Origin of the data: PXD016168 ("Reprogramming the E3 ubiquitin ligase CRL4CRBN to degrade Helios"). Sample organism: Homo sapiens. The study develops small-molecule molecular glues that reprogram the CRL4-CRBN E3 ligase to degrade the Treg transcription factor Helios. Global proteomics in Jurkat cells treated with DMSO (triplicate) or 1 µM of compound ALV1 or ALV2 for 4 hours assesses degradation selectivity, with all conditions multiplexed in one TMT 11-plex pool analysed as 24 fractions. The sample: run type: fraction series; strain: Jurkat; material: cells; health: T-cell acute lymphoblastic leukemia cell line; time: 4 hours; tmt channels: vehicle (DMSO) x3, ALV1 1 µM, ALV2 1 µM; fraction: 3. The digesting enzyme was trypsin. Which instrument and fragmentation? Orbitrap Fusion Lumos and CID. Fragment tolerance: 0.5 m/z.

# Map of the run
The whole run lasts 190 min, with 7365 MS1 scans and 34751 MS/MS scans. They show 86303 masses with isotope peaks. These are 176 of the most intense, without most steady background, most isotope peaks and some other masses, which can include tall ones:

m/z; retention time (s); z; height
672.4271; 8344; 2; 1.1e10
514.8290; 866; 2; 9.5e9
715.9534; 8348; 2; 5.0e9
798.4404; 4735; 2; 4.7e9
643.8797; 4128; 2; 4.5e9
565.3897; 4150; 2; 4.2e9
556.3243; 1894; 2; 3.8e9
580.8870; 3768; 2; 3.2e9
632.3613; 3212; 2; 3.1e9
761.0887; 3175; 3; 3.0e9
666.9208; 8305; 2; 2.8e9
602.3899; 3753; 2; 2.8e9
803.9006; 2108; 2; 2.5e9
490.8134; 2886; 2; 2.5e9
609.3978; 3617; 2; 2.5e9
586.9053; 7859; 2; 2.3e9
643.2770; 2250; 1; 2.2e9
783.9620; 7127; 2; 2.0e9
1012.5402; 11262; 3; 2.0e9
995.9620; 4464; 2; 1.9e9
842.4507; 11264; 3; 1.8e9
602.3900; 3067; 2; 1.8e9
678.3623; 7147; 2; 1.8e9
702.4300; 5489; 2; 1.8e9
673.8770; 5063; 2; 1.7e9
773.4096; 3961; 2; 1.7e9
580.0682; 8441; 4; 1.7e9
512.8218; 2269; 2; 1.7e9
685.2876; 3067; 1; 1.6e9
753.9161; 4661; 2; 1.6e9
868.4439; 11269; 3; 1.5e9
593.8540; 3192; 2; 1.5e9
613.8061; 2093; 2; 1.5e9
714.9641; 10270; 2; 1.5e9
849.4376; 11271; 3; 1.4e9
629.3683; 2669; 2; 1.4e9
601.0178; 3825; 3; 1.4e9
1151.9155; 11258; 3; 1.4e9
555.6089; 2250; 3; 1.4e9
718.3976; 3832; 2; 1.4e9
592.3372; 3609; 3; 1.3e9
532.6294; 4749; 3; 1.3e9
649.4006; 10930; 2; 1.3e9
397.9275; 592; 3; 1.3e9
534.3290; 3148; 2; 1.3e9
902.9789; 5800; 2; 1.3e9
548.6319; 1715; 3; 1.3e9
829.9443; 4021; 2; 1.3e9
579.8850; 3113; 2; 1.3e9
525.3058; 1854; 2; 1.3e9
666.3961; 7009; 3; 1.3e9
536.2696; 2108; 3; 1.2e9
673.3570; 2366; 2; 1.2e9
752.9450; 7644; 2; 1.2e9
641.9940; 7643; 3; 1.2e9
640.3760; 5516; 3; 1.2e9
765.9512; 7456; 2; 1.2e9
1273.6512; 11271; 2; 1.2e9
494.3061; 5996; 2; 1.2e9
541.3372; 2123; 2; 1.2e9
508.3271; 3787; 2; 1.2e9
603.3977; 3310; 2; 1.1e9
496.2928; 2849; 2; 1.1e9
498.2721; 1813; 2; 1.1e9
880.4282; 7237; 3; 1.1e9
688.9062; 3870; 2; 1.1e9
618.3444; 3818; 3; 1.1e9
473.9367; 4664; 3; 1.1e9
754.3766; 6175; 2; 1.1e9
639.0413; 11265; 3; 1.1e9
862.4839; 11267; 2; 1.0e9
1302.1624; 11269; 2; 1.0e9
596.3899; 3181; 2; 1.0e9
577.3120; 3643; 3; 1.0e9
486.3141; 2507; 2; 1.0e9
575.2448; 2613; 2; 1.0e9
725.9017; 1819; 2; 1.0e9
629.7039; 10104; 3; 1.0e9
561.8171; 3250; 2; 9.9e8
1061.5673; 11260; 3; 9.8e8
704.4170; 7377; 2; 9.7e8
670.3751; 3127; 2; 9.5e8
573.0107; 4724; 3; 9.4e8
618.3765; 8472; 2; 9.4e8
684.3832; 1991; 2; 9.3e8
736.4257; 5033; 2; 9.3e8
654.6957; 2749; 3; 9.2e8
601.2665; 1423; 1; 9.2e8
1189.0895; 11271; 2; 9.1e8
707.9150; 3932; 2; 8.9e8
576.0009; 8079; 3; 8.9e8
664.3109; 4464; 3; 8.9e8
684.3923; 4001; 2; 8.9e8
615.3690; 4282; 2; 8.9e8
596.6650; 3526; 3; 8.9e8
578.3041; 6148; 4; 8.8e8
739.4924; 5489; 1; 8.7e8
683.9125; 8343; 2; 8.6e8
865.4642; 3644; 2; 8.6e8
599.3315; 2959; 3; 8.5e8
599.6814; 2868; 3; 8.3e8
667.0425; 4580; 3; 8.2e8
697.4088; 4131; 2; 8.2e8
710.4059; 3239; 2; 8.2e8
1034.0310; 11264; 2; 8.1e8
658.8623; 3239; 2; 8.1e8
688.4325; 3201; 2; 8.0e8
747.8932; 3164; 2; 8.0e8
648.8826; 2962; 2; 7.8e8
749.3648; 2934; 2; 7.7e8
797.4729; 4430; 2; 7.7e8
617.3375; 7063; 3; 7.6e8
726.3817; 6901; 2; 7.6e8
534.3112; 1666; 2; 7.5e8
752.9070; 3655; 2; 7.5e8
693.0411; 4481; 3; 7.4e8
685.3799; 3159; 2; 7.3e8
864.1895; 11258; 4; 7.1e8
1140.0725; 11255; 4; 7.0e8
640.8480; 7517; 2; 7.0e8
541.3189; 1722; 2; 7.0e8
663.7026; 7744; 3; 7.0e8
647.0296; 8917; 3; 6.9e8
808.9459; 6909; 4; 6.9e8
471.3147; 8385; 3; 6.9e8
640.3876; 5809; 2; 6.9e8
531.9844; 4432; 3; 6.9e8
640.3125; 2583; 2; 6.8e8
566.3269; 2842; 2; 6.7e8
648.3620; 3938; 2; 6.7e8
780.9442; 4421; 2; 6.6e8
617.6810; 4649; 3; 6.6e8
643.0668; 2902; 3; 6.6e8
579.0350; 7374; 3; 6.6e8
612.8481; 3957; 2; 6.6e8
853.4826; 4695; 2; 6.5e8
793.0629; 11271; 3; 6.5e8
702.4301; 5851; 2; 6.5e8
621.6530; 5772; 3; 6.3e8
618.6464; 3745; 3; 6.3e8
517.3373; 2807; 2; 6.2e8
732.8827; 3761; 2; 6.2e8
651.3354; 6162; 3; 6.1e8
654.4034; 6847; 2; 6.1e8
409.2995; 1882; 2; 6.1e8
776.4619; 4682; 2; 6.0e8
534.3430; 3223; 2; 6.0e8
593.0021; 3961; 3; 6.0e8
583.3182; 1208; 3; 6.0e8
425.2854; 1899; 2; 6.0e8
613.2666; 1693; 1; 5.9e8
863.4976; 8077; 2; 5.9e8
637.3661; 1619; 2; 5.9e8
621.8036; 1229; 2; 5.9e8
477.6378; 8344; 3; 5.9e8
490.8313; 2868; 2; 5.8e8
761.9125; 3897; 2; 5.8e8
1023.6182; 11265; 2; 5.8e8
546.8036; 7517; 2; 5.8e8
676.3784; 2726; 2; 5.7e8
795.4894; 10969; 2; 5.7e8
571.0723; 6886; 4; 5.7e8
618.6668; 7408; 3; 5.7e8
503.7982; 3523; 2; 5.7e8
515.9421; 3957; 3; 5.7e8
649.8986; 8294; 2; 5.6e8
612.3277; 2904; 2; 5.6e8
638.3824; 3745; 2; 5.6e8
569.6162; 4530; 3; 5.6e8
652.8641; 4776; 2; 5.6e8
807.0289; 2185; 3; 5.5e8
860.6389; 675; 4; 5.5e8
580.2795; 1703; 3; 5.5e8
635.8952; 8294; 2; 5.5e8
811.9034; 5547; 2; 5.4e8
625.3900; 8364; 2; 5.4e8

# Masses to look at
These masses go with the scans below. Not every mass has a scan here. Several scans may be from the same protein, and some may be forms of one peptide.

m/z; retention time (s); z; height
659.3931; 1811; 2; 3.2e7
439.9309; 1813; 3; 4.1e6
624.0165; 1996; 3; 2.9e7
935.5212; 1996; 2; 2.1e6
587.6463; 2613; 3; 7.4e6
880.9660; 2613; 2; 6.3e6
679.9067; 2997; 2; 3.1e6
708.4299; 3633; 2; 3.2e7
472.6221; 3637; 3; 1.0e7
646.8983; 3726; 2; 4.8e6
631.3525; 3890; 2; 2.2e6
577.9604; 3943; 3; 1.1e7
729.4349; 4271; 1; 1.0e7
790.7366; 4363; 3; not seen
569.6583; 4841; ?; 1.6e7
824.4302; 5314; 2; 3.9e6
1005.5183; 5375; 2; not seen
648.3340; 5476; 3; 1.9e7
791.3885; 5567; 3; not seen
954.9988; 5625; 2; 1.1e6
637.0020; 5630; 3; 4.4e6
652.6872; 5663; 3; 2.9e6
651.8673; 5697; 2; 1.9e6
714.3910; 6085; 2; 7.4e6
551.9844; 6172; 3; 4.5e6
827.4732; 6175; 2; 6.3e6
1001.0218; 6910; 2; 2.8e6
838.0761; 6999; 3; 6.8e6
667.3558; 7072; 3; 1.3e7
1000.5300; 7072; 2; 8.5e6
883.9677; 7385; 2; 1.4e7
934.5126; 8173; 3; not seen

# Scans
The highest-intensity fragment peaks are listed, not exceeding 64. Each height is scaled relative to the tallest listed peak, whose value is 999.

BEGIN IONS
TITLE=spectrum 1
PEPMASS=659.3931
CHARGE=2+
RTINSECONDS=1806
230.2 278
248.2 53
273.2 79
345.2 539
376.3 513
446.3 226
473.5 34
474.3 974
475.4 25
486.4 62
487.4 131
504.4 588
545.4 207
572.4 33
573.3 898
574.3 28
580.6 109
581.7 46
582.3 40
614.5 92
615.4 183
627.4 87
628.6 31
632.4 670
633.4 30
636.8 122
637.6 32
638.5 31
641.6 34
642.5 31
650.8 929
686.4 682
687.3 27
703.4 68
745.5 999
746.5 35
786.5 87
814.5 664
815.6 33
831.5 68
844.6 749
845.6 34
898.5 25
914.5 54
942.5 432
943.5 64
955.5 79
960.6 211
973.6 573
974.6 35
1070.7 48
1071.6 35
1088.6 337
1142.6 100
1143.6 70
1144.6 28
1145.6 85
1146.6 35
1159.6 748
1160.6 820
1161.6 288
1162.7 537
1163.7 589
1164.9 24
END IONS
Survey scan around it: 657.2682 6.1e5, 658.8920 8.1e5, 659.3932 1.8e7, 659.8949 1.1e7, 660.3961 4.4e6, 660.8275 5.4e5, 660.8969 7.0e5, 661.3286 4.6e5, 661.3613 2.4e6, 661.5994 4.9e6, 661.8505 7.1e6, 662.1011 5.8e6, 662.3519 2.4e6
Peak annotations: 376.3 y1, 504.4 y2, 632.4 y3, 745.5 y4, 844.6 y5, 973.6 y6, 345.2 b1, 474.3 b2, 573.3 b3, 686.4 b4, 814.5 b5, 942.5 b6, 486.4 y2-H2O, 614.5 y3-H2O, 615.4 y3-NH3, 955.5 y6-H2O, 446.3 a2, 545.4 a3, 786.5 a5, 914.5 a6, 487.4 y2-NH3 or y6^2+, 650.8 prec-H2O^2+, 475.4 b2 isotope, 574.3 b3 isotope, 633.4 y3 isotope, 687.3 b4 isotope, 746.5 y4 isotope, 815.6 b5 isotope, 845.6 y5 isotope, 943.5 b6 isotope, 974.6 y6 isotope
Proposed peptide: [+229.1629]-DEVLQQK[+229.1629]
ID confidence: 0.99
Source protein: Microtubule-associated protein 1A (MAP1A, P78559)

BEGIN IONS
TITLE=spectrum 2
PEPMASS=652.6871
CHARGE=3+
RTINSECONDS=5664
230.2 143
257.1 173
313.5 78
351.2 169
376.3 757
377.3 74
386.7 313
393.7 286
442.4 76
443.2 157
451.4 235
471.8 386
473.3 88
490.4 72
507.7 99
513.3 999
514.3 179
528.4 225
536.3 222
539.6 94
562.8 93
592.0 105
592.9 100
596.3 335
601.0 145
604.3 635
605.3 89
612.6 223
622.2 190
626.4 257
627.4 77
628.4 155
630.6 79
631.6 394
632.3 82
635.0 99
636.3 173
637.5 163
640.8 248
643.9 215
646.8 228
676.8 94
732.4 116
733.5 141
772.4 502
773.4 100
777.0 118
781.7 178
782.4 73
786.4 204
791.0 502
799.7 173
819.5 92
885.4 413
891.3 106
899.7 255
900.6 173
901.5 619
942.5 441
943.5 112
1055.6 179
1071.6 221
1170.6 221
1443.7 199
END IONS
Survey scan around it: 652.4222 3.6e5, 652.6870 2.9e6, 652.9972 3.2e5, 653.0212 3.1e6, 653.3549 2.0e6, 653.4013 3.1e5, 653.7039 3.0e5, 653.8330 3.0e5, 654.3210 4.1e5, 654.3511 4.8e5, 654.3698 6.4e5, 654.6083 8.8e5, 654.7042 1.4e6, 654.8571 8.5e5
Peak annotations: 376.3 y1, 513.3 y2, 626.4 y3, 786.4 y4, 393.7 y4^2+, 901.5 y5, 451.4 y5^2+, 507.7 y6^2+, 1071.6 y7, 536.3 y7^2+, 628.4 y9^2+, 676.8 y10^2+, 799.7 y12^2+, 490.4 b2, 604.3 b3, 772.4 b5, 386.7 b5^2+, 885.4 b6, 443.2 b6^2+, 942.5 b7, 471.8 b7^2+, 1055.6 b8, 528.4 b8^2+, 1170.6 b9, 1443.7 b11, 791.0 b12^2+, 442.4 y5-H2O^2+, 646.8 prec-H2O^3+, 377.3 y1 isotope, 514.3 y2 isotope, 605.3 b3 isotope, 627.4 y3 isotope, 773.4 b5 isotope, 943.5 b7 isotope
Proposed peptide: [+229.1629]-EMNPALGIDC[+57.0215]LHK[+229.1629]
ID confidence: 0.99
Source protein: T-complex protein 1 subunit epsilon (CCT5, P48643)

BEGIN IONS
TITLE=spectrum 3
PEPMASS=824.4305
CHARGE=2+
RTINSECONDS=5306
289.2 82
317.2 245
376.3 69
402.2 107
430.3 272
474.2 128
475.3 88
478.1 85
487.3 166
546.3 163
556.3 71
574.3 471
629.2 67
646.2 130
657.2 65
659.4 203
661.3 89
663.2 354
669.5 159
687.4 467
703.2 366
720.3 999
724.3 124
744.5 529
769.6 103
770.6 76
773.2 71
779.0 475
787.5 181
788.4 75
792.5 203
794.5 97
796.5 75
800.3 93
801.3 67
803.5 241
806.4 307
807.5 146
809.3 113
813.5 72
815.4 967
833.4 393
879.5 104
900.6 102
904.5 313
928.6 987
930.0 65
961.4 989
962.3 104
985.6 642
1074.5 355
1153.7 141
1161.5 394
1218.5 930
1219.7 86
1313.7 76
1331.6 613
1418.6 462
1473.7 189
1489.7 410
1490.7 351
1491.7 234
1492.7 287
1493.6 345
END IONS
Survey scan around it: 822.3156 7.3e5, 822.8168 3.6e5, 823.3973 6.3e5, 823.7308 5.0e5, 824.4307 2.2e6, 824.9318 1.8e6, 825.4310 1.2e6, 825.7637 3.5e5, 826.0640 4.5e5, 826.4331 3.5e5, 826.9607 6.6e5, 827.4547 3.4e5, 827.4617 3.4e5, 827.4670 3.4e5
Peak annotations: 663.2 y5, 720.3 y6, 833.4 y7, 904.5 y8, 961.4 y9, 1074.5 y10, 1161.5 y11, 1218.5 y12, 1331.6 y13, 317.2 b1, 430.3 b2, 487.3 b3, 574.3 b4, 687.4 b5, 744.5 b6, 928.6 b8, 985.6 b9, 1153.7 b11, 1473.7 b13, 478.1 y3-NH3, 646.2 y5-NH3, 703.2 y6-NH3, 556.3 b4-H2O, 669.5 b5-H2O, 289.2 a1, 402.2 a2, 546.3 a4, 659.4 a5, 787.5 a7, 900.6 a8, 962.3 y9 isotope, 1219.7 y12 isotope
Proposed peptide: [+229.1629]-SLGSLGALGPAC[+57.0215]C[+57.0215]R
ID confidence: 0.99
Source protein: RISC-loading complex subunit TARBP2 (TARBP2, Q15633)

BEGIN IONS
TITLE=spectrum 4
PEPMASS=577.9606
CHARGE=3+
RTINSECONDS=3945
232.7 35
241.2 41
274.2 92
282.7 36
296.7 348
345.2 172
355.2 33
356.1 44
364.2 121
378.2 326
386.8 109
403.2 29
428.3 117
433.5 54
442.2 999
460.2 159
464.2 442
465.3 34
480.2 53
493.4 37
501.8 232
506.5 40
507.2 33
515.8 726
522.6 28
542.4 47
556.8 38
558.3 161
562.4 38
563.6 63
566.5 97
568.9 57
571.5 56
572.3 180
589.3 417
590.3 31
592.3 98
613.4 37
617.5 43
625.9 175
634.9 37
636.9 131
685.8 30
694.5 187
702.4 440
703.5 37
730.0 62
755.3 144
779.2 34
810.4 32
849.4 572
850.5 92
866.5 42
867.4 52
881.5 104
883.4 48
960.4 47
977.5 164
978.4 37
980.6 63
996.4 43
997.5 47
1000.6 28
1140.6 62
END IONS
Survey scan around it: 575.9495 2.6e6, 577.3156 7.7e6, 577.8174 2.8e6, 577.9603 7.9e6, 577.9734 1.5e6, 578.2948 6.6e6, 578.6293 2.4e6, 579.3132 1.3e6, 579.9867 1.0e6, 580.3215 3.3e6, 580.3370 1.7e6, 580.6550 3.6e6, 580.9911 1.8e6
Peak annotations: 274.2 y2, 345.2 y3, 460.2 y4, 589.3 y5, 702.4 y6, 849.4 y7, 977.5 y8, 1140.6 y9, 634.9 y10^2+, 464.2 b2, 232.7 b2^2+, 592.3 b3, 296.7 b3^2+, 755.3 b4, 378.2 b4^2+, 883.4 b5, 515.8 b6^2+, 636.9 b8^2+, 730.0 b10^2+, 960.4 y8-NH3, 625.9 y10-H2O^2+, 866.5 b5-NH3, 442.2 b5^2+ or y4-H2O, 694.5 b9^2+ or y11-H2O^2+, 465.3 b2 isotope, 590.3 y5 isotope, 850.5 y7 isotope, 978.4 y8 isotope
Proposed peptide: [+229.1629]-D[-18.0106]HQYQFLEDAVR
ID confidence: 0.90
Source protein: Transcription intermediary factor 1-beta (TRIM28, Q13263)

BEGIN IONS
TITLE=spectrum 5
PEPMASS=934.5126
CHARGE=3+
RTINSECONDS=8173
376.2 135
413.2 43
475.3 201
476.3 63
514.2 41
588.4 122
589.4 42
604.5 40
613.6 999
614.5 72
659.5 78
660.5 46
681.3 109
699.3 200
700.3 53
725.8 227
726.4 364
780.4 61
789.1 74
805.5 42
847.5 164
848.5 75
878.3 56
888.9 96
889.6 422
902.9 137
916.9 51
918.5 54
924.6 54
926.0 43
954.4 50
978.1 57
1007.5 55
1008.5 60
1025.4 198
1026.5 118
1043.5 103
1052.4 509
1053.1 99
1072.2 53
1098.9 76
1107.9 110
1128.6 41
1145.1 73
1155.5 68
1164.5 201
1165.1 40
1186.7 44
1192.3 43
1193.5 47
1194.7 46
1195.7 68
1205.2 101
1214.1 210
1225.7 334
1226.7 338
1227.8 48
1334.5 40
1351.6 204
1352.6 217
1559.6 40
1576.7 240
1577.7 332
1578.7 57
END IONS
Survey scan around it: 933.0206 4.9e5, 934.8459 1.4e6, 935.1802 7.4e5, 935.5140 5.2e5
Peak annotations: 376.2 y1, 475.3 y2, 588.4 y3, 659.5 y4, 847.5 y6, 918.5 y7, 1128.6 y9, 1225.7 y10, 613.6 y10^2+, 726.4 y13^2+, 888.9 y17^2+, 924.6 y18^2+, 1052.4 y21^2+, 1145.1 y23^2+, 413.2 b6, 514.2 b7, 699.3 b9, 954.4 b12, 1025.4 b13, 1193.5 b15, 1351.6 b17, 1576.7 b20, 789.1 b20^2+, 978.1 b24^2+, 1072.2 b26^2+, 1164.5 b28^2+, 1214.1 b29^2+, 681.3 b9-H2O, 1007.5 b13-H2O, 1008.5 b13-NH3, 1043.5 y21-NH3^2+ or y21-H2O^2+, 1107.9 b27^2+ or y22-NH3^2+, 476.3 y2 isotope, 589.4 y3 isotope, 700.3 b9 isotope, 848.5 y6 isotope, 1026.5 b13 isotope, 1352.6 b17 isotope
Proposed peptide: GAAAAATGQPGTAPAGTPGAPPLAGMAIVK[+229.1629]
ID confidence: 0.99
Source protein: Transcription intermediary factor 1-beta (TRIM28, Q13263)

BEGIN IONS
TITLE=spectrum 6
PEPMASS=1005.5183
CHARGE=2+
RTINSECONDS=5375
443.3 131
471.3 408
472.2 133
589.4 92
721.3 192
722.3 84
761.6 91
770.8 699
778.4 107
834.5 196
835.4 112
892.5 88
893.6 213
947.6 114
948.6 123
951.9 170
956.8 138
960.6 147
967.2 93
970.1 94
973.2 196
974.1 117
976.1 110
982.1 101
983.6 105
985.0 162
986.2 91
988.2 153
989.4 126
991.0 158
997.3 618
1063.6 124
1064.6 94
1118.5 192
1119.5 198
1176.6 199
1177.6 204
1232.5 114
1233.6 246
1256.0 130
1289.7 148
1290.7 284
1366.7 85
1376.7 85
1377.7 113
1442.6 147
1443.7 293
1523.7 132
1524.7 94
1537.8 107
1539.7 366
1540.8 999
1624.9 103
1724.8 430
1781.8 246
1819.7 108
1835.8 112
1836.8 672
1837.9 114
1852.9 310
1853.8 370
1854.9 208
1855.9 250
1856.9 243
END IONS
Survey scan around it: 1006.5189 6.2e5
Peak annotations: 721.3 y6, 947.6 y8, 1118.5 y10, 1232.5 y11, 1442.6 y13, 1539.7 y14, 770.8 y14^2+, 471.3 b3, 778.4 b6, 892.5 b7, 1063.6 b9, 1176.6 b10, 1289.7 b11, 1376.7 b12, 1835.8 b16, 443.3 a3, 997.3 prec-NH3^2+, 472.2 b3 isotope, 722.3 y6 isotope, 1064.6 b9 isotope
Proposed peptide: [+229.1629]-GPSPPLNGNILSC[+57.0215]SPDR
ID confidence: 0.99
Source protein: Microtubule-associated protein 1A (MAP1A, P78559)

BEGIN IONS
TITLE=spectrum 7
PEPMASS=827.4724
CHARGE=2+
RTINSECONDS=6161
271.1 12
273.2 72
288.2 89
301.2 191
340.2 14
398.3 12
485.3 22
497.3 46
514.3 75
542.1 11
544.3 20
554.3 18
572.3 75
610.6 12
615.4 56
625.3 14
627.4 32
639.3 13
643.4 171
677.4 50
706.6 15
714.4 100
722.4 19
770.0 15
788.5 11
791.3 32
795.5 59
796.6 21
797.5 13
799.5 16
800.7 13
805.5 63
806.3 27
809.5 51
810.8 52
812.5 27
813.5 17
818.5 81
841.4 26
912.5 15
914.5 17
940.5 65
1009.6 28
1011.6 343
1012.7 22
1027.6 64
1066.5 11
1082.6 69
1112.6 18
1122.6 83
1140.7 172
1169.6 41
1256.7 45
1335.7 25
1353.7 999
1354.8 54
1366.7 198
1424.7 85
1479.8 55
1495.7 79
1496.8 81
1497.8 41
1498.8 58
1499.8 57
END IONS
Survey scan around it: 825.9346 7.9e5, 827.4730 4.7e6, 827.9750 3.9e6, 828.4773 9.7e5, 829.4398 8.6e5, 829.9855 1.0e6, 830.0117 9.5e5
Peak annotations: 288.2 y2, 514.3 y4, 627.4 y5, 714.4 y6, 1011.6 y9, 1082.6 y10, 1169.6 y11, 1256.7 y12, 1353.7 y13, 677.4 y13^2+, 301.2 b1, 485.3 b3, 572.3 b4, 643.4 b5, 841.4 b7, 940.5 b8, 1027.6 b9, 1140.7 b10, 1366.7 b12, 1479.8 b13, 795.5 y7-H2O, 1335.7 y13-H2O, 554.3 b4-H2O, 625.3 b5-H2O, 722.4 b6-H2O, 1009.6 b9-H2O, 1122.6 b10-H2O, 273.2 a1, 615.4 a5, 818.5 prec-H2O^2+, 796.6 y7-H2O isotope, 1012.7 y9 isotope, 1354.8 y13 isotope
Proposed peptide: [+229.1629]-APSSAPTVSLPELR
ID confidence: 0.99
Source protein: Isoform 4 of Thiosulfate:glutathione sulfurtransferase (TSTD1, Q8NFU3-4)

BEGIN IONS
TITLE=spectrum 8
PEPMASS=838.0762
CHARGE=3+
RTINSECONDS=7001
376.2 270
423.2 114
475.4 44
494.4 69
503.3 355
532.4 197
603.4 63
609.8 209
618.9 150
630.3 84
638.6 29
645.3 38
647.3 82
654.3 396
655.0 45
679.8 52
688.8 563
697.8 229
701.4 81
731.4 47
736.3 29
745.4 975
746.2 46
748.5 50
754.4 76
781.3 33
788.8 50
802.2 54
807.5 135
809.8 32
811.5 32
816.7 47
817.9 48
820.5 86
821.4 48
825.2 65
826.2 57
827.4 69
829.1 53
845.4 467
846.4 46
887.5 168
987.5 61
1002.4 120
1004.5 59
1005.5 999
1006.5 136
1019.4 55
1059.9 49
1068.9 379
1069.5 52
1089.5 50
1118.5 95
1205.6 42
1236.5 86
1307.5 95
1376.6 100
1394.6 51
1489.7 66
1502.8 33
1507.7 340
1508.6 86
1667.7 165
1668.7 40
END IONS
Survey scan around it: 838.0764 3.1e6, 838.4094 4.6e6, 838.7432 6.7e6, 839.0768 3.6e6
Peak annotations: 376.2 y1, 475.4 y2, 532.4 y3, 647.3 y4, 748.5 y5, 845.4 y6, 423.2 y6^2+, 1005.5 y7, 503.3 y7^2+, 1118.5 y8, 1205.6 y9, 603.4 y9^2+, 701.4 b4, 887.5 b5, 1002.4 b6, 1089.5 b7, 1236.5 b8, 618.9 b8^2+, 1307.5 b9, 654.3 b9^2+, 1394.6 b10, 697.8 b10^2+, 1507.7 b11, 754.4 b11^2+, 1667.7 b12, 1019.4 b16^2+, 1068.9 b17^2+, 731.4 y5-NH3, 827.4 y6-H2O, 987.5 y7-H2O, 645.3 b9-H2O^2+, 1376.6 b10-H2O, 688.8 b10-H2O^2+, 1489.7 b11-H2O, 745.4 b11-H2O^2+, 1059.9 b17-H2O^2+, 846.4 y6 isotope, 1006.5 y7 isotope, 1508.6 b11 isotope, 1668.7 b12 isotope
Proposed peptide: [+229.1629]-NEDLWDSM[+15.9949]ASIC[+57.0215]PTDGVK[+229.1629]
ID confidence: 0.99
Source protein: Endoplasmic reticulum aminopeptidase 1 (ERAP1, Q9NZ08)

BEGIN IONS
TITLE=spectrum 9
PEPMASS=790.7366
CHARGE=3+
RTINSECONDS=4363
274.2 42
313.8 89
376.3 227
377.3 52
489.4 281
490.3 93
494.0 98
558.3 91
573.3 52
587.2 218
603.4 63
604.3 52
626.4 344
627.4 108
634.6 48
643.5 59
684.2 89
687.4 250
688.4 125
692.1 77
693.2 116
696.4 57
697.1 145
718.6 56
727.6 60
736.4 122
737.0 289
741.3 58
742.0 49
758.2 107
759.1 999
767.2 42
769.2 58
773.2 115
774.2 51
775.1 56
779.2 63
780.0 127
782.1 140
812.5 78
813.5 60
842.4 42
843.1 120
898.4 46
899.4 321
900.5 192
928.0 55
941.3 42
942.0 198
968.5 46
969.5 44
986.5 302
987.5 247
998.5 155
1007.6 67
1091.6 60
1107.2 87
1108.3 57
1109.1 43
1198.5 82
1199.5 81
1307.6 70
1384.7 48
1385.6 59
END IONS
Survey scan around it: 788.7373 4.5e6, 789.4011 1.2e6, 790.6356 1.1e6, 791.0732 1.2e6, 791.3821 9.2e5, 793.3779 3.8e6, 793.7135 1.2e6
Peak annotations: 376.3 y1, 489.4 y2, 626.4 y3, 313.8 y3^2+, 812.5 y4, 986.5 y6, 587.2 y8^2+, 842.4 y13^2+, 558.3 b3, 687.4 b4, 899.4 b6, 1198.5 b9, 780.0 b13^2+, 494.0 y6^2+ or b7^2+, 693.2 y10^2+ or b11^2+, 736.4 y11^2+ or b12^2+, 377.3 y1 isotope, 490.3 y2 isotope, 627.4 y3 isotope, 688.4 b4 isotope, 900.5 b6 isotope
Proposed peptide: [+229.1629]-QAEEPDSPDSVSSWHLK[+229.1629]
ID confidence: 0.99
Source protein: Ephrin type-B receptor 6 (EPHB6, O15197)

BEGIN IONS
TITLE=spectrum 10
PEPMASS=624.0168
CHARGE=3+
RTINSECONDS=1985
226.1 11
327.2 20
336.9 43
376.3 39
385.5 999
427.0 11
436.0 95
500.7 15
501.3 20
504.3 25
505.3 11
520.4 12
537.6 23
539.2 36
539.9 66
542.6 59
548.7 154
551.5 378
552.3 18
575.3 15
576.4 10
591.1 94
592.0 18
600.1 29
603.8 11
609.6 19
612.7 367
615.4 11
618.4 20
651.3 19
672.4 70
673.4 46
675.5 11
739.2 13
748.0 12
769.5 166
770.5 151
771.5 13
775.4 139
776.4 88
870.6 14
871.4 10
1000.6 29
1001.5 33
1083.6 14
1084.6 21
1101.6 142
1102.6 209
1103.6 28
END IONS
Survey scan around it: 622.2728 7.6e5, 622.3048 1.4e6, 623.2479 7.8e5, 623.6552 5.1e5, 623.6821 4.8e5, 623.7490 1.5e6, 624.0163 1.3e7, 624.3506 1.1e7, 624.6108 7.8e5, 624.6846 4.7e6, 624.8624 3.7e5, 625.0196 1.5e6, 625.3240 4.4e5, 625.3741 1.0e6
Peak annotations: 376.3 y1, 504.3 y2, 672.4 y4, 336.9 y4^2+, 769.5 y5, 385.5 y5^2+, 870.6 y6, 436.0 y6^2+, 548.7 y8^2+, 612.7 y9^2+, 775.4 b5, 1000.6 b7, 1101.6 b8, 551.5 b8^2+, 600.1 b9^2+, 1084.6 b8-NH3, 591.1 b9-H2O^2+, 505.3 y2 isotope, 776.4 b5 isotope
Proposed peptide: [+229.1629]-ELSSEPQTPPAQK[+229.1629]
ID confidence: 0.99
Source protein: Microtubule-associated protein 1A (MAP1A, P78559)

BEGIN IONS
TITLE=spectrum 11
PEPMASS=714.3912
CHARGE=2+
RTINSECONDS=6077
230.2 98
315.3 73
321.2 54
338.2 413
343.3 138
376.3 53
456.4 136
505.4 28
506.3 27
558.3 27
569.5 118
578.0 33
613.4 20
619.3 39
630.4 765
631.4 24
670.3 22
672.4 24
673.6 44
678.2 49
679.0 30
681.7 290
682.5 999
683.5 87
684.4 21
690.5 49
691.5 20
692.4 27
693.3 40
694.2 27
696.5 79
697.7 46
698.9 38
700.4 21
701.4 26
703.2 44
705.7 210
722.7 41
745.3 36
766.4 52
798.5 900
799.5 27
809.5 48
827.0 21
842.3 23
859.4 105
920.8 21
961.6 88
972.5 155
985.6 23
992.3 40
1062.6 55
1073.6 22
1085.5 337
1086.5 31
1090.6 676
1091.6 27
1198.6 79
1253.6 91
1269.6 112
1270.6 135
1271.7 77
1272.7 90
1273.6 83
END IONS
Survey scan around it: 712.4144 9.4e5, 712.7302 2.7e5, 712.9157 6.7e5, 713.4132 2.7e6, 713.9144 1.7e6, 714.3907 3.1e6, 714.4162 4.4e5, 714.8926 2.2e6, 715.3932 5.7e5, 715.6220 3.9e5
Peak annotations: 338.2 y2, 630.4 y4, 745.3 y5, 859.4 y6, 972.5 y7, 1085.5 y8, 343.3 b1, 456.4 b2, 569.5 b3, 798.5 b5, 961.6 b6, 1090.6 b7, 1253.6 b8, 321.2 y2-NH3, 842.3 y6-NH3, 1073.6 b7-NH3, 315.3 a1, 1062.6 a7, 705.7 prec-H2O^2+, 631.4 y4 isotope, 799.5 b5 isotope, 1086.5 y8 isotope, 1091.6 b7 isotope
Proposed peptide: [+229.1629]-ILLNDYEYR
ID confidence: 0.99
Source protein: Afadin- and alpha-actinin-binding protein (SSX2IP, Q9Y2D8)

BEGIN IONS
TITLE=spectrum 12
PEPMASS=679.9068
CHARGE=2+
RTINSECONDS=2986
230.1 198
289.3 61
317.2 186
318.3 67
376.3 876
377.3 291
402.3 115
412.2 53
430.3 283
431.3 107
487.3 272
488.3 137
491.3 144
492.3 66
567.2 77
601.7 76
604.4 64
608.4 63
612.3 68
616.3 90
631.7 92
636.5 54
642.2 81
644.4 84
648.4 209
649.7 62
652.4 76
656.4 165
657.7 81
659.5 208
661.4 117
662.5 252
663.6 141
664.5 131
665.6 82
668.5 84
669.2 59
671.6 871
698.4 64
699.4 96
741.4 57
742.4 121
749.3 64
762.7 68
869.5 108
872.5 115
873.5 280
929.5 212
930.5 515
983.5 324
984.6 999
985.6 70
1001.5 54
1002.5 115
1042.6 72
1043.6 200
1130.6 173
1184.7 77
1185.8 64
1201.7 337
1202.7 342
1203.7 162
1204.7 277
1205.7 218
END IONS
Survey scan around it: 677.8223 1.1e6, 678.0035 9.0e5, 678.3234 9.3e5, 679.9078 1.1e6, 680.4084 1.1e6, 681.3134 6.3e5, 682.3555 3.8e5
Peak annotations: 376.3 y1, 491.3 y2, 604.4 y3, 661.4 y4, 872.5 y6, 929.5 y7, 1042.6 y8, 317.2 b1, 430.3 b2, 487.3 b3, 698.4 b5, 983.5 b8, 644.4 y4-NH3, 412.2 b2-H2O, 289.3 a1, 402.3 a2, 377.3 y1 isotope, 431.3 b2 isotope
Proposed peptide: [+229.1629]-SLGPNGLDK[+229.1629]
ID confidence: 0.99
Source protein: T-complex protein 1 subunit epsilon (CCT5, P48643)

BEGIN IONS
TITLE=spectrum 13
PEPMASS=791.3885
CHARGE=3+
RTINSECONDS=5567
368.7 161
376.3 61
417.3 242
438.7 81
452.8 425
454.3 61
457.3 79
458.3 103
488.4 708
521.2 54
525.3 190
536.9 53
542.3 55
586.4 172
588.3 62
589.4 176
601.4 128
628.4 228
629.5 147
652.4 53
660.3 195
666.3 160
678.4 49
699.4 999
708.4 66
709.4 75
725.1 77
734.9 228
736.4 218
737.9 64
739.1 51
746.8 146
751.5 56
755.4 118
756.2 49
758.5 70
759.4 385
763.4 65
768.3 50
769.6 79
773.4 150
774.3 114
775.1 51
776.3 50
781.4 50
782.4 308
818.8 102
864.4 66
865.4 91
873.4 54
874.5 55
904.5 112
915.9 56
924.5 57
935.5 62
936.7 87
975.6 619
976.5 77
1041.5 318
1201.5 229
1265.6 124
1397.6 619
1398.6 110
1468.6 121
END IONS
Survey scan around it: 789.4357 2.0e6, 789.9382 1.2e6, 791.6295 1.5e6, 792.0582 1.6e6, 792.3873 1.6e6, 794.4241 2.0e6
Peak annotations: 542.3 y4, 1041.5 y8, 521.2 y8^2+, 1201.5 y9, 601.4 y9^2+, 1397.6 y11, 699.4 y11^2+, 1468.6 y12, 734.9 y12^2+, 818.8 y14^2+, 924.5 y16^2+, 454.3 b2, 525.3 b3, 736.4 b5, 368.7 b5^2+, 417.3 b6^2+, 904.5 b7, 452.8 b7^2+, 975.6 b8, 488.4 b8^2+, 536.9 b9^2+, 586.4 b10^2+, 666.3 b11^2+, 935.5 b16-H2O^2+, 708.4 a5, 976.5 b8 isotope, 1398.6 y11 isotope
Proposed peptide: [+229.1629]-SHAPNPAAPVC[+57.0215]PC[+57.0215]LEGFYR
ID confidence: 0.99
Source protein: Ephrin type-B receptor 6 (EPHB6, O15197)

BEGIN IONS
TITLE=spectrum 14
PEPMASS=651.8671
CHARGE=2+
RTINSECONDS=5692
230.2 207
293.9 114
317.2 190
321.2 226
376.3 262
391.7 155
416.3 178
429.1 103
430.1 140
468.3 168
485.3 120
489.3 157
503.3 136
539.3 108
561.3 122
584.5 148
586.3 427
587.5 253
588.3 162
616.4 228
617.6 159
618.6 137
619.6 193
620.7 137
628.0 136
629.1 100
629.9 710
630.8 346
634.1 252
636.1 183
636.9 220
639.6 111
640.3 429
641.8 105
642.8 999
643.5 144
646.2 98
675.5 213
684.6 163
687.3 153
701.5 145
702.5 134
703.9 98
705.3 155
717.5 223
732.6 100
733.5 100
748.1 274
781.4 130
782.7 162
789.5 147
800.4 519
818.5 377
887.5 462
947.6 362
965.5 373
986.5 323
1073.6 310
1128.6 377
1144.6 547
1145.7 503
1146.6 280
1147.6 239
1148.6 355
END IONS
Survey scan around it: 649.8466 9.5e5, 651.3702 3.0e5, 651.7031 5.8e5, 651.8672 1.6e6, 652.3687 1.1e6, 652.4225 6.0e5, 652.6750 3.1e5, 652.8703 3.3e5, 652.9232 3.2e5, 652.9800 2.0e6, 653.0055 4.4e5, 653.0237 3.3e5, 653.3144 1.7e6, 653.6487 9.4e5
Peak annotations: 586.3 y4, 293.9 y4^2+, 687.3 y5, 800.4 y6, 887.5 y7, 986.5 y8, 317.2 b1, 416.3 b2, 503.3 b3, 616.4 b4, 717.5 b5, 818.5 b6, 965.5 b7, 1128.6 b8, 321.2 y2-NH3, 947.6 b7-H2O, 485.3 y3 or b3-H2O, 642.8 prec-H2O^2+
Proposed peptide: [+229.1629]-SVSLTTFYR
ID confidence: 0.99
Source protein: Protein Jumonji (JARID2, Q92833)

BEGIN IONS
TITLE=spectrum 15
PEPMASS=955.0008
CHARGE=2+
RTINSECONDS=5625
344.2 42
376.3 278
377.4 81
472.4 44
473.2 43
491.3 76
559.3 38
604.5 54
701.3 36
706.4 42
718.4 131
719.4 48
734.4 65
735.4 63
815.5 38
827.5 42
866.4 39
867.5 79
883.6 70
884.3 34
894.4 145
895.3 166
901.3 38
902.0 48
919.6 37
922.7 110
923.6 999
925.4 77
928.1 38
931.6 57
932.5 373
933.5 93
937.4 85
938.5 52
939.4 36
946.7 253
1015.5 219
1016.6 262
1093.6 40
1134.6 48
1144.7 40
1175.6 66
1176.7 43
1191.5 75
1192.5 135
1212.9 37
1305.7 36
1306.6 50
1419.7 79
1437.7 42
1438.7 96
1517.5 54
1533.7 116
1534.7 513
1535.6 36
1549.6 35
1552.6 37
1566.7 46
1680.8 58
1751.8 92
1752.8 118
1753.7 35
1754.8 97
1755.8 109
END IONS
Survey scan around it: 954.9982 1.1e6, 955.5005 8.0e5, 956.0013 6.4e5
Peak annotations: 376.3 y1, 932.5 y6, 344.2 b1, 718.4 b5, 1533.7 b12, 472.4 y2-NH3, 1419.7 y11-NH3, 701.3 b5-NH3, 377.4 y1 isotope, 719.4 b5 isotope, 933.5 y6 isotope
Proposed peptide: [+229.1629]-NEMGGMQQVTDLK[+229.1629]
ID confidence: 0.98
Source protein: Protein Jumonji (JARID2, Q92833)

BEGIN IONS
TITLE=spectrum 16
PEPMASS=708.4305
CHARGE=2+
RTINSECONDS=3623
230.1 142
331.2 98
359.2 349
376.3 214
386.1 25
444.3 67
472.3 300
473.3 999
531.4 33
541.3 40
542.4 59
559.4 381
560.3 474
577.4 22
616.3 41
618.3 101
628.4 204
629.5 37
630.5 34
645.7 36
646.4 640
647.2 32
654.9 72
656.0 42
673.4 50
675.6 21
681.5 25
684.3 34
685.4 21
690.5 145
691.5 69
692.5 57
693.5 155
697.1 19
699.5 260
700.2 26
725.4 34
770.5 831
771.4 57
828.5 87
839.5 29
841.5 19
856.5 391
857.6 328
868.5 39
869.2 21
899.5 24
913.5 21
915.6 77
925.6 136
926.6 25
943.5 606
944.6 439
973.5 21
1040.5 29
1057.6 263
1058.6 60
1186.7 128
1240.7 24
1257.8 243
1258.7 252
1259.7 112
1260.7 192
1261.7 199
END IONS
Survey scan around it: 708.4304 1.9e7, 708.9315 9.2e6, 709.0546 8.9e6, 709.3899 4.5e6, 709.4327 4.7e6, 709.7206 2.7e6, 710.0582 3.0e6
Peak annotations: 376.3 y1, 473.3 y2, 560.3 y3, 673.4 y4, 770.5 y5, 857.6 y6, 944.6 y7, 1057.6 y8, 359.2 b1, 472.3 b2, 559.4 b3, 646.4 b4, 856.5 b6, 943.5 b7, 1040.5 b8, 839.5 y6-H2O, 541.3 b3-H2O, 628.4 b4-H2O, 725.4 b5-H2O, 925.6 b7-H2O, 331.2 a1, 444.3 a2, 531.4 a3, 618.3 a4, 828.5 a6, 915.6 a7, 699.5 prec-H2O^2+, 629.5 b4-H2O isotope, 647.2 b4 isotope, 771.4 y5 isotope, 1058.6 y8 isotope
Proposed peptide: [+229.1629]-ELSSPISPK[+229.1629]
ID confidence: 0.99
Source protein: Microtubule-associated protein 1A (MAP1A, P78559)

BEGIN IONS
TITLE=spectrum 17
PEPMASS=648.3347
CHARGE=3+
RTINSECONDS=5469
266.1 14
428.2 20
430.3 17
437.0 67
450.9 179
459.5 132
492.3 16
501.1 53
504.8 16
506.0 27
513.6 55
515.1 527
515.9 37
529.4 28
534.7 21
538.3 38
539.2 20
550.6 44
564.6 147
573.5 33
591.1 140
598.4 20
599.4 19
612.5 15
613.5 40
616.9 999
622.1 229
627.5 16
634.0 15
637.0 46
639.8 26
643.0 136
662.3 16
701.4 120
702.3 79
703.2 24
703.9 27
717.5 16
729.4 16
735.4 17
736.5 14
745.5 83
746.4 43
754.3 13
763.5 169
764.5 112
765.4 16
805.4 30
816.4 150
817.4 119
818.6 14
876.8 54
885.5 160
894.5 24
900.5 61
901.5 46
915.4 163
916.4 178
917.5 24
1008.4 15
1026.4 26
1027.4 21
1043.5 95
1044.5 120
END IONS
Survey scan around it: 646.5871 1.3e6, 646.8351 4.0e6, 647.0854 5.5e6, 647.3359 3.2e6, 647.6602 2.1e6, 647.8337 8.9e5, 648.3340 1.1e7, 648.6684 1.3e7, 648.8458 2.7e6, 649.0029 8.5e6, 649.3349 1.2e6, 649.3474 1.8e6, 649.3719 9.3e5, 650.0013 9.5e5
Peak annotations: 538.3 y4, 701.4 y5, 816.4 y6, 915.4 y7, 1043.5 y8, 591.1 y9^2+, 529.4 b3, 763.5 b5, 900.5 b6, 450.9 b6^2+, 515.1 b7^2+, 564.6 b8^2+, 622.1 b9^2+, 1026.4 y8-NH3, 598.4 b4-H2O, 1027.4 y8-NH3 isotope
Proposed peptide: [+229.1629]-TVVSFHQVDYTFDR
ID confidence: 0.99
Source protein: Tumor necrosis factor alpha-induced protein 8 (TNFAIP8, O95379)

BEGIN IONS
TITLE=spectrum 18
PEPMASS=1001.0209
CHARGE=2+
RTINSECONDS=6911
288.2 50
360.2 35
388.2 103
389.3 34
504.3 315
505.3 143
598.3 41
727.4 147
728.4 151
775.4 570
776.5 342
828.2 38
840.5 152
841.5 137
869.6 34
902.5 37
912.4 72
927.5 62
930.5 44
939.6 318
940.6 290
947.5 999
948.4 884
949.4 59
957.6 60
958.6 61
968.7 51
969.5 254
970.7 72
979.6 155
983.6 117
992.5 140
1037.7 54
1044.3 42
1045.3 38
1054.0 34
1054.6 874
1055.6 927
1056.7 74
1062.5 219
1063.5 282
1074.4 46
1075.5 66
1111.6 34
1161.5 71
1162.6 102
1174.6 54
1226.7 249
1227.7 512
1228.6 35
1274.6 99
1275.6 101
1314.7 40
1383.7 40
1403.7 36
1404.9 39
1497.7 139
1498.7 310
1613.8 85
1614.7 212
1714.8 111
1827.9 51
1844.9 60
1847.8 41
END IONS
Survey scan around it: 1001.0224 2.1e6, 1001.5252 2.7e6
Peak annotations: 288.2 y2, 504.3 y4, 775.4 y7, 947.5 y9, 1062.5 y10, 1161.5 y11, 1274.6 y12, 1403.7 y13, 1613.8 y15, 1714.8 y16, 388.2 b2, 598.3 b4, 727.4 b5, 840.5 b6, 939.6 b7, 1054.6 b8, 1111.6 b9, 1226.7 b10, 1497.7 b13, 930.5 y9-NH3, 1498.7 y14-H2O, 1037.7 b8-NH3, 360.2 a2, 389.3 b2 isotope, 505.3 y4 isotope, 776.5 y7 isotope, 1404.9 y13 isotope
Proposed peptide: [+229.1629]-GTPLELVN[+0.9840]GDGVDSEIR
ID confidence: 0.99
Source protein: Phosphatidylinositol 4-kinase beta (PI4KB, Q9UBF8)

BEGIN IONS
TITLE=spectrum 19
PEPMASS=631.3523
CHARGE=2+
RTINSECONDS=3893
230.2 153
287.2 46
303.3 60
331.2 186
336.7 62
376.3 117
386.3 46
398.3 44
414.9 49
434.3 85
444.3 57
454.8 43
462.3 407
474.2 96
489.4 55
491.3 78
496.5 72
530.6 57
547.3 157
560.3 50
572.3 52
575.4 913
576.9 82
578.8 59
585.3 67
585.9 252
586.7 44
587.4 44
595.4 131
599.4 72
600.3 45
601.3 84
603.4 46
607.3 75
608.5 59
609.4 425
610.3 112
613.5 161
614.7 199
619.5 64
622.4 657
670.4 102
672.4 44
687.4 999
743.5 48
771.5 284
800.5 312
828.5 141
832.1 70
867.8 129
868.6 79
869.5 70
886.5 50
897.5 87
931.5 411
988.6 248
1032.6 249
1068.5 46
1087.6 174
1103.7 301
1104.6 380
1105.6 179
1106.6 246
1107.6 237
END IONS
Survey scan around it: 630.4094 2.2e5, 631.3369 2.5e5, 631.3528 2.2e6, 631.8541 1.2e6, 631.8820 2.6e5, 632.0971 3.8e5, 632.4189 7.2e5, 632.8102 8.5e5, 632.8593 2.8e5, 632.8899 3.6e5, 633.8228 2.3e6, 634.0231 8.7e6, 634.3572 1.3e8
Peak annotations: 491.3 y4, 687.4 y6, 800.5 y7, 931.5 y8, 331.2 b1, 462.3 b2, 575.4 b3, 672.4 b4, 771.5 b5, 828.5 b6, 988.6 b7, 1087.6 b8, 474.2 y4-NH3, 670.4 y6-NH3, 444.3 b2-H2O, 303.3 a1, 547.3 a3, 743.5 a5, 434.3 y3 or a2, 622.4 prec-H2O^2+
Proposed peptide: [+229.1629]-TMLPVGC[+57.0215]VR
ID confidence: 0.99
Source protein: Folliculin (FLCN, Q8NFG4)

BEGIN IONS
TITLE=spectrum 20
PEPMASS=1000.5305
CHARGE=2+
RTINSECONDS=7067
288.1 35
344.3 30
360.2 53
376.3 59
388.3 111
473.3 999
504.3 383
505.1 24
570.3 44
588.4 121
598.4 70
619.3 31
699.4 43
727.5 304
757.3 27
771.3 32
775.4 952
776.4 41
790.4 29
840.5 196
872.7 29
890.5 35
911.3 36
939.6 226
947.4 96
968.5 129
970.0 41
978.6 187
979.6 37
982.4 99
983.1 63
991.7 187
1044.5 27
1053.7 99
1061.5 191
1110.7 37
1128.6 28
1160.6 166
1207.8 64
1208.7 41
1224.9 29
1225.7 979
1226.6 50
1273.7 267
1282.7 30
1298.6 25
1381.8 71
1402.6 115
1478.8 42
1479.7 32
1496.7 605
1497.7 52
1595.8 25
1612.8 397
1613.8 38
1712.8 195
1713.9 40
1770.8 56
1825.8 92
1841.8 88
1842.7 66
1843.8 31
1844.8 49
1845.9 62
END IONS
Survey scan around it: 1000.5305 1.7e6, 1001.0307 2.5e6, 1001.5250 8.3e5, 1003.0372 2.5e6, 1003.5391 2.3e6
Relative to scan 18, this peptide measures about 0.98 Da lighter. Shared peaks include that scan's b4, b5, b6, b7, y2, y4, y7 and y9.
Peak annotations: 288.1 y2, 504.3 y4, 619.3 y5, 775.4 y7, 890.5 y8, 947.4 y9, 1061.5 y10, 1160.6 y11, 1273.7 y12, 1402.6 y13, 1612.8 y15, 388.3 b2, 598.4 b4, 727.5 b5, 840.5 b6, 939.6 b7, 1053.7 b8, 1110.7 b9, 1225.7 b10, 1282.7 b11, 1381.8 b12, 1496.7 b13, 1712.8 b15, 1825.8 b16, 757.3 y7-H2O, 1044.5 y10-NH3, 1595.8 y15-NH3, 1478.8 b13-H2O, 360.2 a2, 570.3 a4, 699.4 a5, 991.7 prec-H2O^2+, 776.4 y7 isotope, 1226.6 b10 isotope, 1613.8 y15 isotope
Proposed peptide: [+229.1629]-GTPLELVNGDGVDSEIR
ID confidence: 0.99
Source protein: Phosphatidylinositol 4-kinase beta (PI4KB, Q9UBF8)

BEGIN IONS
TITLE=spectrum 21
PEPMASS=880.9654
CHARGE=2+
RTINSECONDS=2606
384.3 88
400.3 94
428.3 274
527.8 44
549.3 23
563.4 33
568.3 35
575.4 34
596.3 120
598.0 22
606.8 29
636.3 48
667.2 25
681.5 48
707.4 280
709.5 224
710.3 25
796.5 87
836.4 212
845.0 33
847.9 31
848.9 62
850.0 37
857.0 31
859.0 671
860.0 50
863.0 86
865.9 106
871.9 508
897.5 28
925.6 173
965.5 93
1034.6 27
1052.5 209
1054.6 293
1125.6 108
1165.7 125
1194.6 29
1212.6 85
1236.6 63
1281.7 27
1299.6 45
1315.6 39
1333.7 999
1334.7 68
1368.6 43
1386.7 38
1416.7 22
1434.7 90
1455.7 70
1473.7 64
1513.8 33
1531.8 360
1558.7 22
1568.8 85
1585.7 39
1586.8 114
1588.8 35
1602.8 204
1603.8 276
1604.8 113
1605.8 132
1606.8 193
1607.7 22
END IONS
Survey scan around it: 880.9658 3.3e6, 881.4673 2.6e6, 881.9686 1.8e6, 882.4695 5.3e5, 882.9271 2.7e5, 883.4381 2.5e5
Peak annotations: 549.3 y5, 636.3 y6, 707.4 y7, 836.4 y8, 965.5 y9, 1052.5 y10, 1165.7 y11, 1236.6 y12, 1333.7 y13, 1434.7 y14, 428.3 b2, 596.3 b4, 709.5 b5, 796.5 b6, 925.6 b7, 1054.6 b8, 1125.6 b9, 1212.6 b10, 1299.6 b11, 1386.7 b12, 1473.7 b13, 1586.8 b14, 1034.6 y10-H2O, 1315.6 y13-H2O, 1416.7 y14-H2O, 1194.6 b10-H2O, 1281.7 b11-H2O, 1368.6 b12-H2O, 1455.7 b13-H2O, 1568.8 b14-H2O, 400.3 a2, 568.3 a4, 681.5 a5, 897.5 a7, 871.9 prec-H2O^2+, 710.3 b5 isotope, 1334.7 y13 isotope
Proposed peptide: [+229.1629]-PTPALSEEASSSSIR
ID confidence: 0.99
Source protein: MICOS complex subunit MIC60 (IMMT, Q16891)

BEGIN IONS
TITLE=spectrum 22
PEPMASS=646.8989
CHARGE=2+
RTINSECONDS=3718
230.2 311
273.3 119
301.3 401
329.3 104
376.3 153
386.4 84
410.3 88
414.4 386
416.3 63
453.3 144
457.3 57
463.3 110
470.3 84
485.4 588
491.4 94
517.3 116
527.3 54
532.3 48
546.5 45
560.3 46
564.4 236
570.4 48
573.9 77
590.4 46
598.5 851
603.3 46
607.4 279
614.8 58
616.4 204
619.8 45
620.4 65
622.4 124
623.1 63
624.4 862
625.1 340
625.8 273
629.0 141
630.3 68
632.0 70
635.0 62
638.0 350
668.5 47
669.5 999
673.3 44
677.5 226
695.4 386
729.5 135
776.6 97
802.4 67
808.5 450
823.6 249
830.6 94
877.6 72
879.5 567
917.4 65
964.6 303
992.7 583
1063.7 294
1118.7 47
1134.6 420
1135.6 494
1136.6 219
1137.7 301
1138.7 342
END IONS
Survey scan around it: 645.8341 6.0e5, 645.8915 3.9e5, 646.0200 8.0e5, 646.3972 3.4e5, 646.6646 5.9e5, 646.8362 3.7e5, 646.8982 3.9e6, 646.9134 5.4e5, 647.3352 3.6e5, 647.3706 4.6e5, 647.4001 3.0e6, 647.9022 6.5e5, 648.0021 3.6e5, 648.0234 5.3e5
Peak annotations: 470.3 y4, 527.3 y5, 624.4 y6, 695.4 y7, 808.5 y8, 879.5 y9, 992.7 y10, 301.3 b1, 414.4 b2, 485.4 b3, 598.5 b4, 669.5 b5, 823.6 b7, 1118.7 b10, 453.3 y4-NH3, 607.4 y6-NH3, 677.5 y7-H2O, 273.3 a1, 386.4 a2, 457.3 a3, 570.4 a4, 638.0 prec-H2O^2+
Proposed peptide: [+229.1629]-ALALAPGPPTR
ID confidence: 0.99
Source protein: Microtubule-associated protein 1A (MAP1A, P78559)

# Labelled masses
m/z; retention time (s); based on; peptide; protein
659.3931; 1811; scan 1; [+229.1629]-DEVLQQK[+229.1629]; MAP1A
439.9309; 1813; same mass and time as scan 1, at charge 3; [+229.1629]-DEVLQQK[+229.1629]; MAP1A
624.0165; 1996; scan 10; [+229.1629]-ELSSEPQTPPAQK[+229.1629]; MAP1A
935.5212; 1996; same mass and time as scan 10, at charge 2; [+229.1629]-ELSSEPQTPPAQK[+229.1629]; MAP1A
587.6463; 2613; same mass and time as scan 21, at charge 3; [+229.1629]-PTPALSEEASSSSIR; IMMT
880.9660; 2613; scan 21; [+229.1629]-PTPALSEEASSSSIR; IMMT
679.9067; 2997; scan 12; [+229.1629]-SLGPNGLDK[+229.1629]; CCT5
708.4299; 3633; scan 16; [+229.1629]-ELSSPISPK[+229.1629]; MAP1A
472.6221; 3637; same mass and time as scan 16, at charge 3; [+229.1629]-ELSSPISPK[+229.1629]; MAP1A
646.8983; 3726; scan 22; [+229.1629]-ALALAPGPPTR; MAP1A
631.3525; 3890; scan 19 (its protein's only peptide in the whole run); [+229.1629]-TMLPVGC[+57.0215]VR; FLCN (rests on one peptide)
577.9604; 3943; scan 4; [+229.1629]-D[-18.0106]HQYQFLEDAVR; TRIM28
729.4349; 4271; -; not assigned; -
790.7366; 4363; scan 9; [+229.1629]-QAEEPDSPDSVSSWHLK[+229.1629]; EPHB6
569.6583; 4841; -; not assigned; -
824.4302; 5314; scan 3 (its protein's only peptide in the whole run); [+229.1629]-SLGSLGALGPAC[+57.0215]C[+57.0215]R; TARBP2 (rests on one peptide)
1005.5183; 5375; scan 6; [+229.1629]-GPSPPLNGNILSC[+57.0215]SPDR; MAP1A
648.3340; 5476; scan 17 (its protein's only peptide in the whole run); [+229.1629]-TVVSFHQVDYTFDR; TNFAIP8 (rests on one peptide)
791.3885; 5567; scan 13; [+229.1629]-SHAPNPAAPVC[+57.0215]PC[+57.0215]LEGFYR; EPHB6
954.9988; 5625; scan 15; [+229.1629]-NEMGGMQQVTDLK[+229.1629]; JARID2
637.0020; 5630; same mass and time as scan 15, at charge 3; [+229.1629]-NEMGGMQQVTDLK[+229.1629]; JARID2
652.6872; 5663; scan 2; [+229.1629]-EMNPALGIDC[+57.0215]LHK[+229.1629]; CCT5
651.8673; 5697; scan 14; [+229.1629]-SVSLTTFYR; JARID2
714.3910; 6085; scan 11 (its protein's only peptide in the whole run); [+229.1629]-ILLNDYEYR; SSX2IP (rests on one peptide)
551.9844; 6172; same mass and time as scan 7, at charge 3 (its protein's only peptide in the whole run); [+229.1629]-APSSAPTVSLPELR; TSTD1 (rests on one peptide)
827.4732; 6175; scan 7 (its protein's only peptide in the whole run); [+229.1629]-APSSAPTVSLPELR; TSTD1 (rests on one peptide)
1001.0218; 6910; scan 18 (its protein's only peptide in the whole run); [+229.1629]-GTPLELVN[+0.9840]GDGVDSEIR; PI4KB (rests on one peptide)
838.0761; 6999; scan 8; [+229.1629]-NEDLWDSM[+15.9949]ASIC[+57.0215]PTDGVK[+229.1629]; ERAP1
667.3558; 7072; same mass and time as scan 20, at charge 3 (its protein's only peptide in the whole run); [+229.1629]-GTPLELVNGDGVDSEIR; PI4KB (rests on one peptide)
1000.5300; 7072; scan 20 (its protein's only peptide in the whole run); [+229.1629]-GTPLELVNGDGVDSEIR; PI4KB (rests on one peptide)
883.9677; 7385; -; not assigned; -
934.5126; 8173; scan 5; GAAAAATGQPGTAPAGTPGAPPLAGMAIVK[+229.1629]; TRIM28

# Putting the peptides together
- Scans 1, 6, 10, 16 and 22: 5 peptides of Microtubule-associated protein 1A (MAP1A, P78559). These scans cover residues 497-509, 1364-1370, 2016-2024, 2072-2088 and 2201-2211 of its 2803 residues.
- Scans 2 and 12: 2 peptides of T-complex protein 1 subunit epsilon (CCT5, P48643). These scans cover residues 51-59 and 484-496 of its 541 residues.
- Scans 4 and 5: 2 peptides of Transcription intermediary factor 1-beta (TRIM28, Q13263). These scans cover residues 239-250 and 525-554 of its 835 residues.
- Scans 9 and 13: 2 peptides of Ephrin type-B receptor 6 (EPHB6, O15197). These scans cover residues 134-150 and 338-356 of its 1021 residues.
- Scans 14 and 15: 2 peptides of Protein Jumonji (JARID2, Q92833). These scans cover residues 663-675 and 819-827 of its 1246 residues.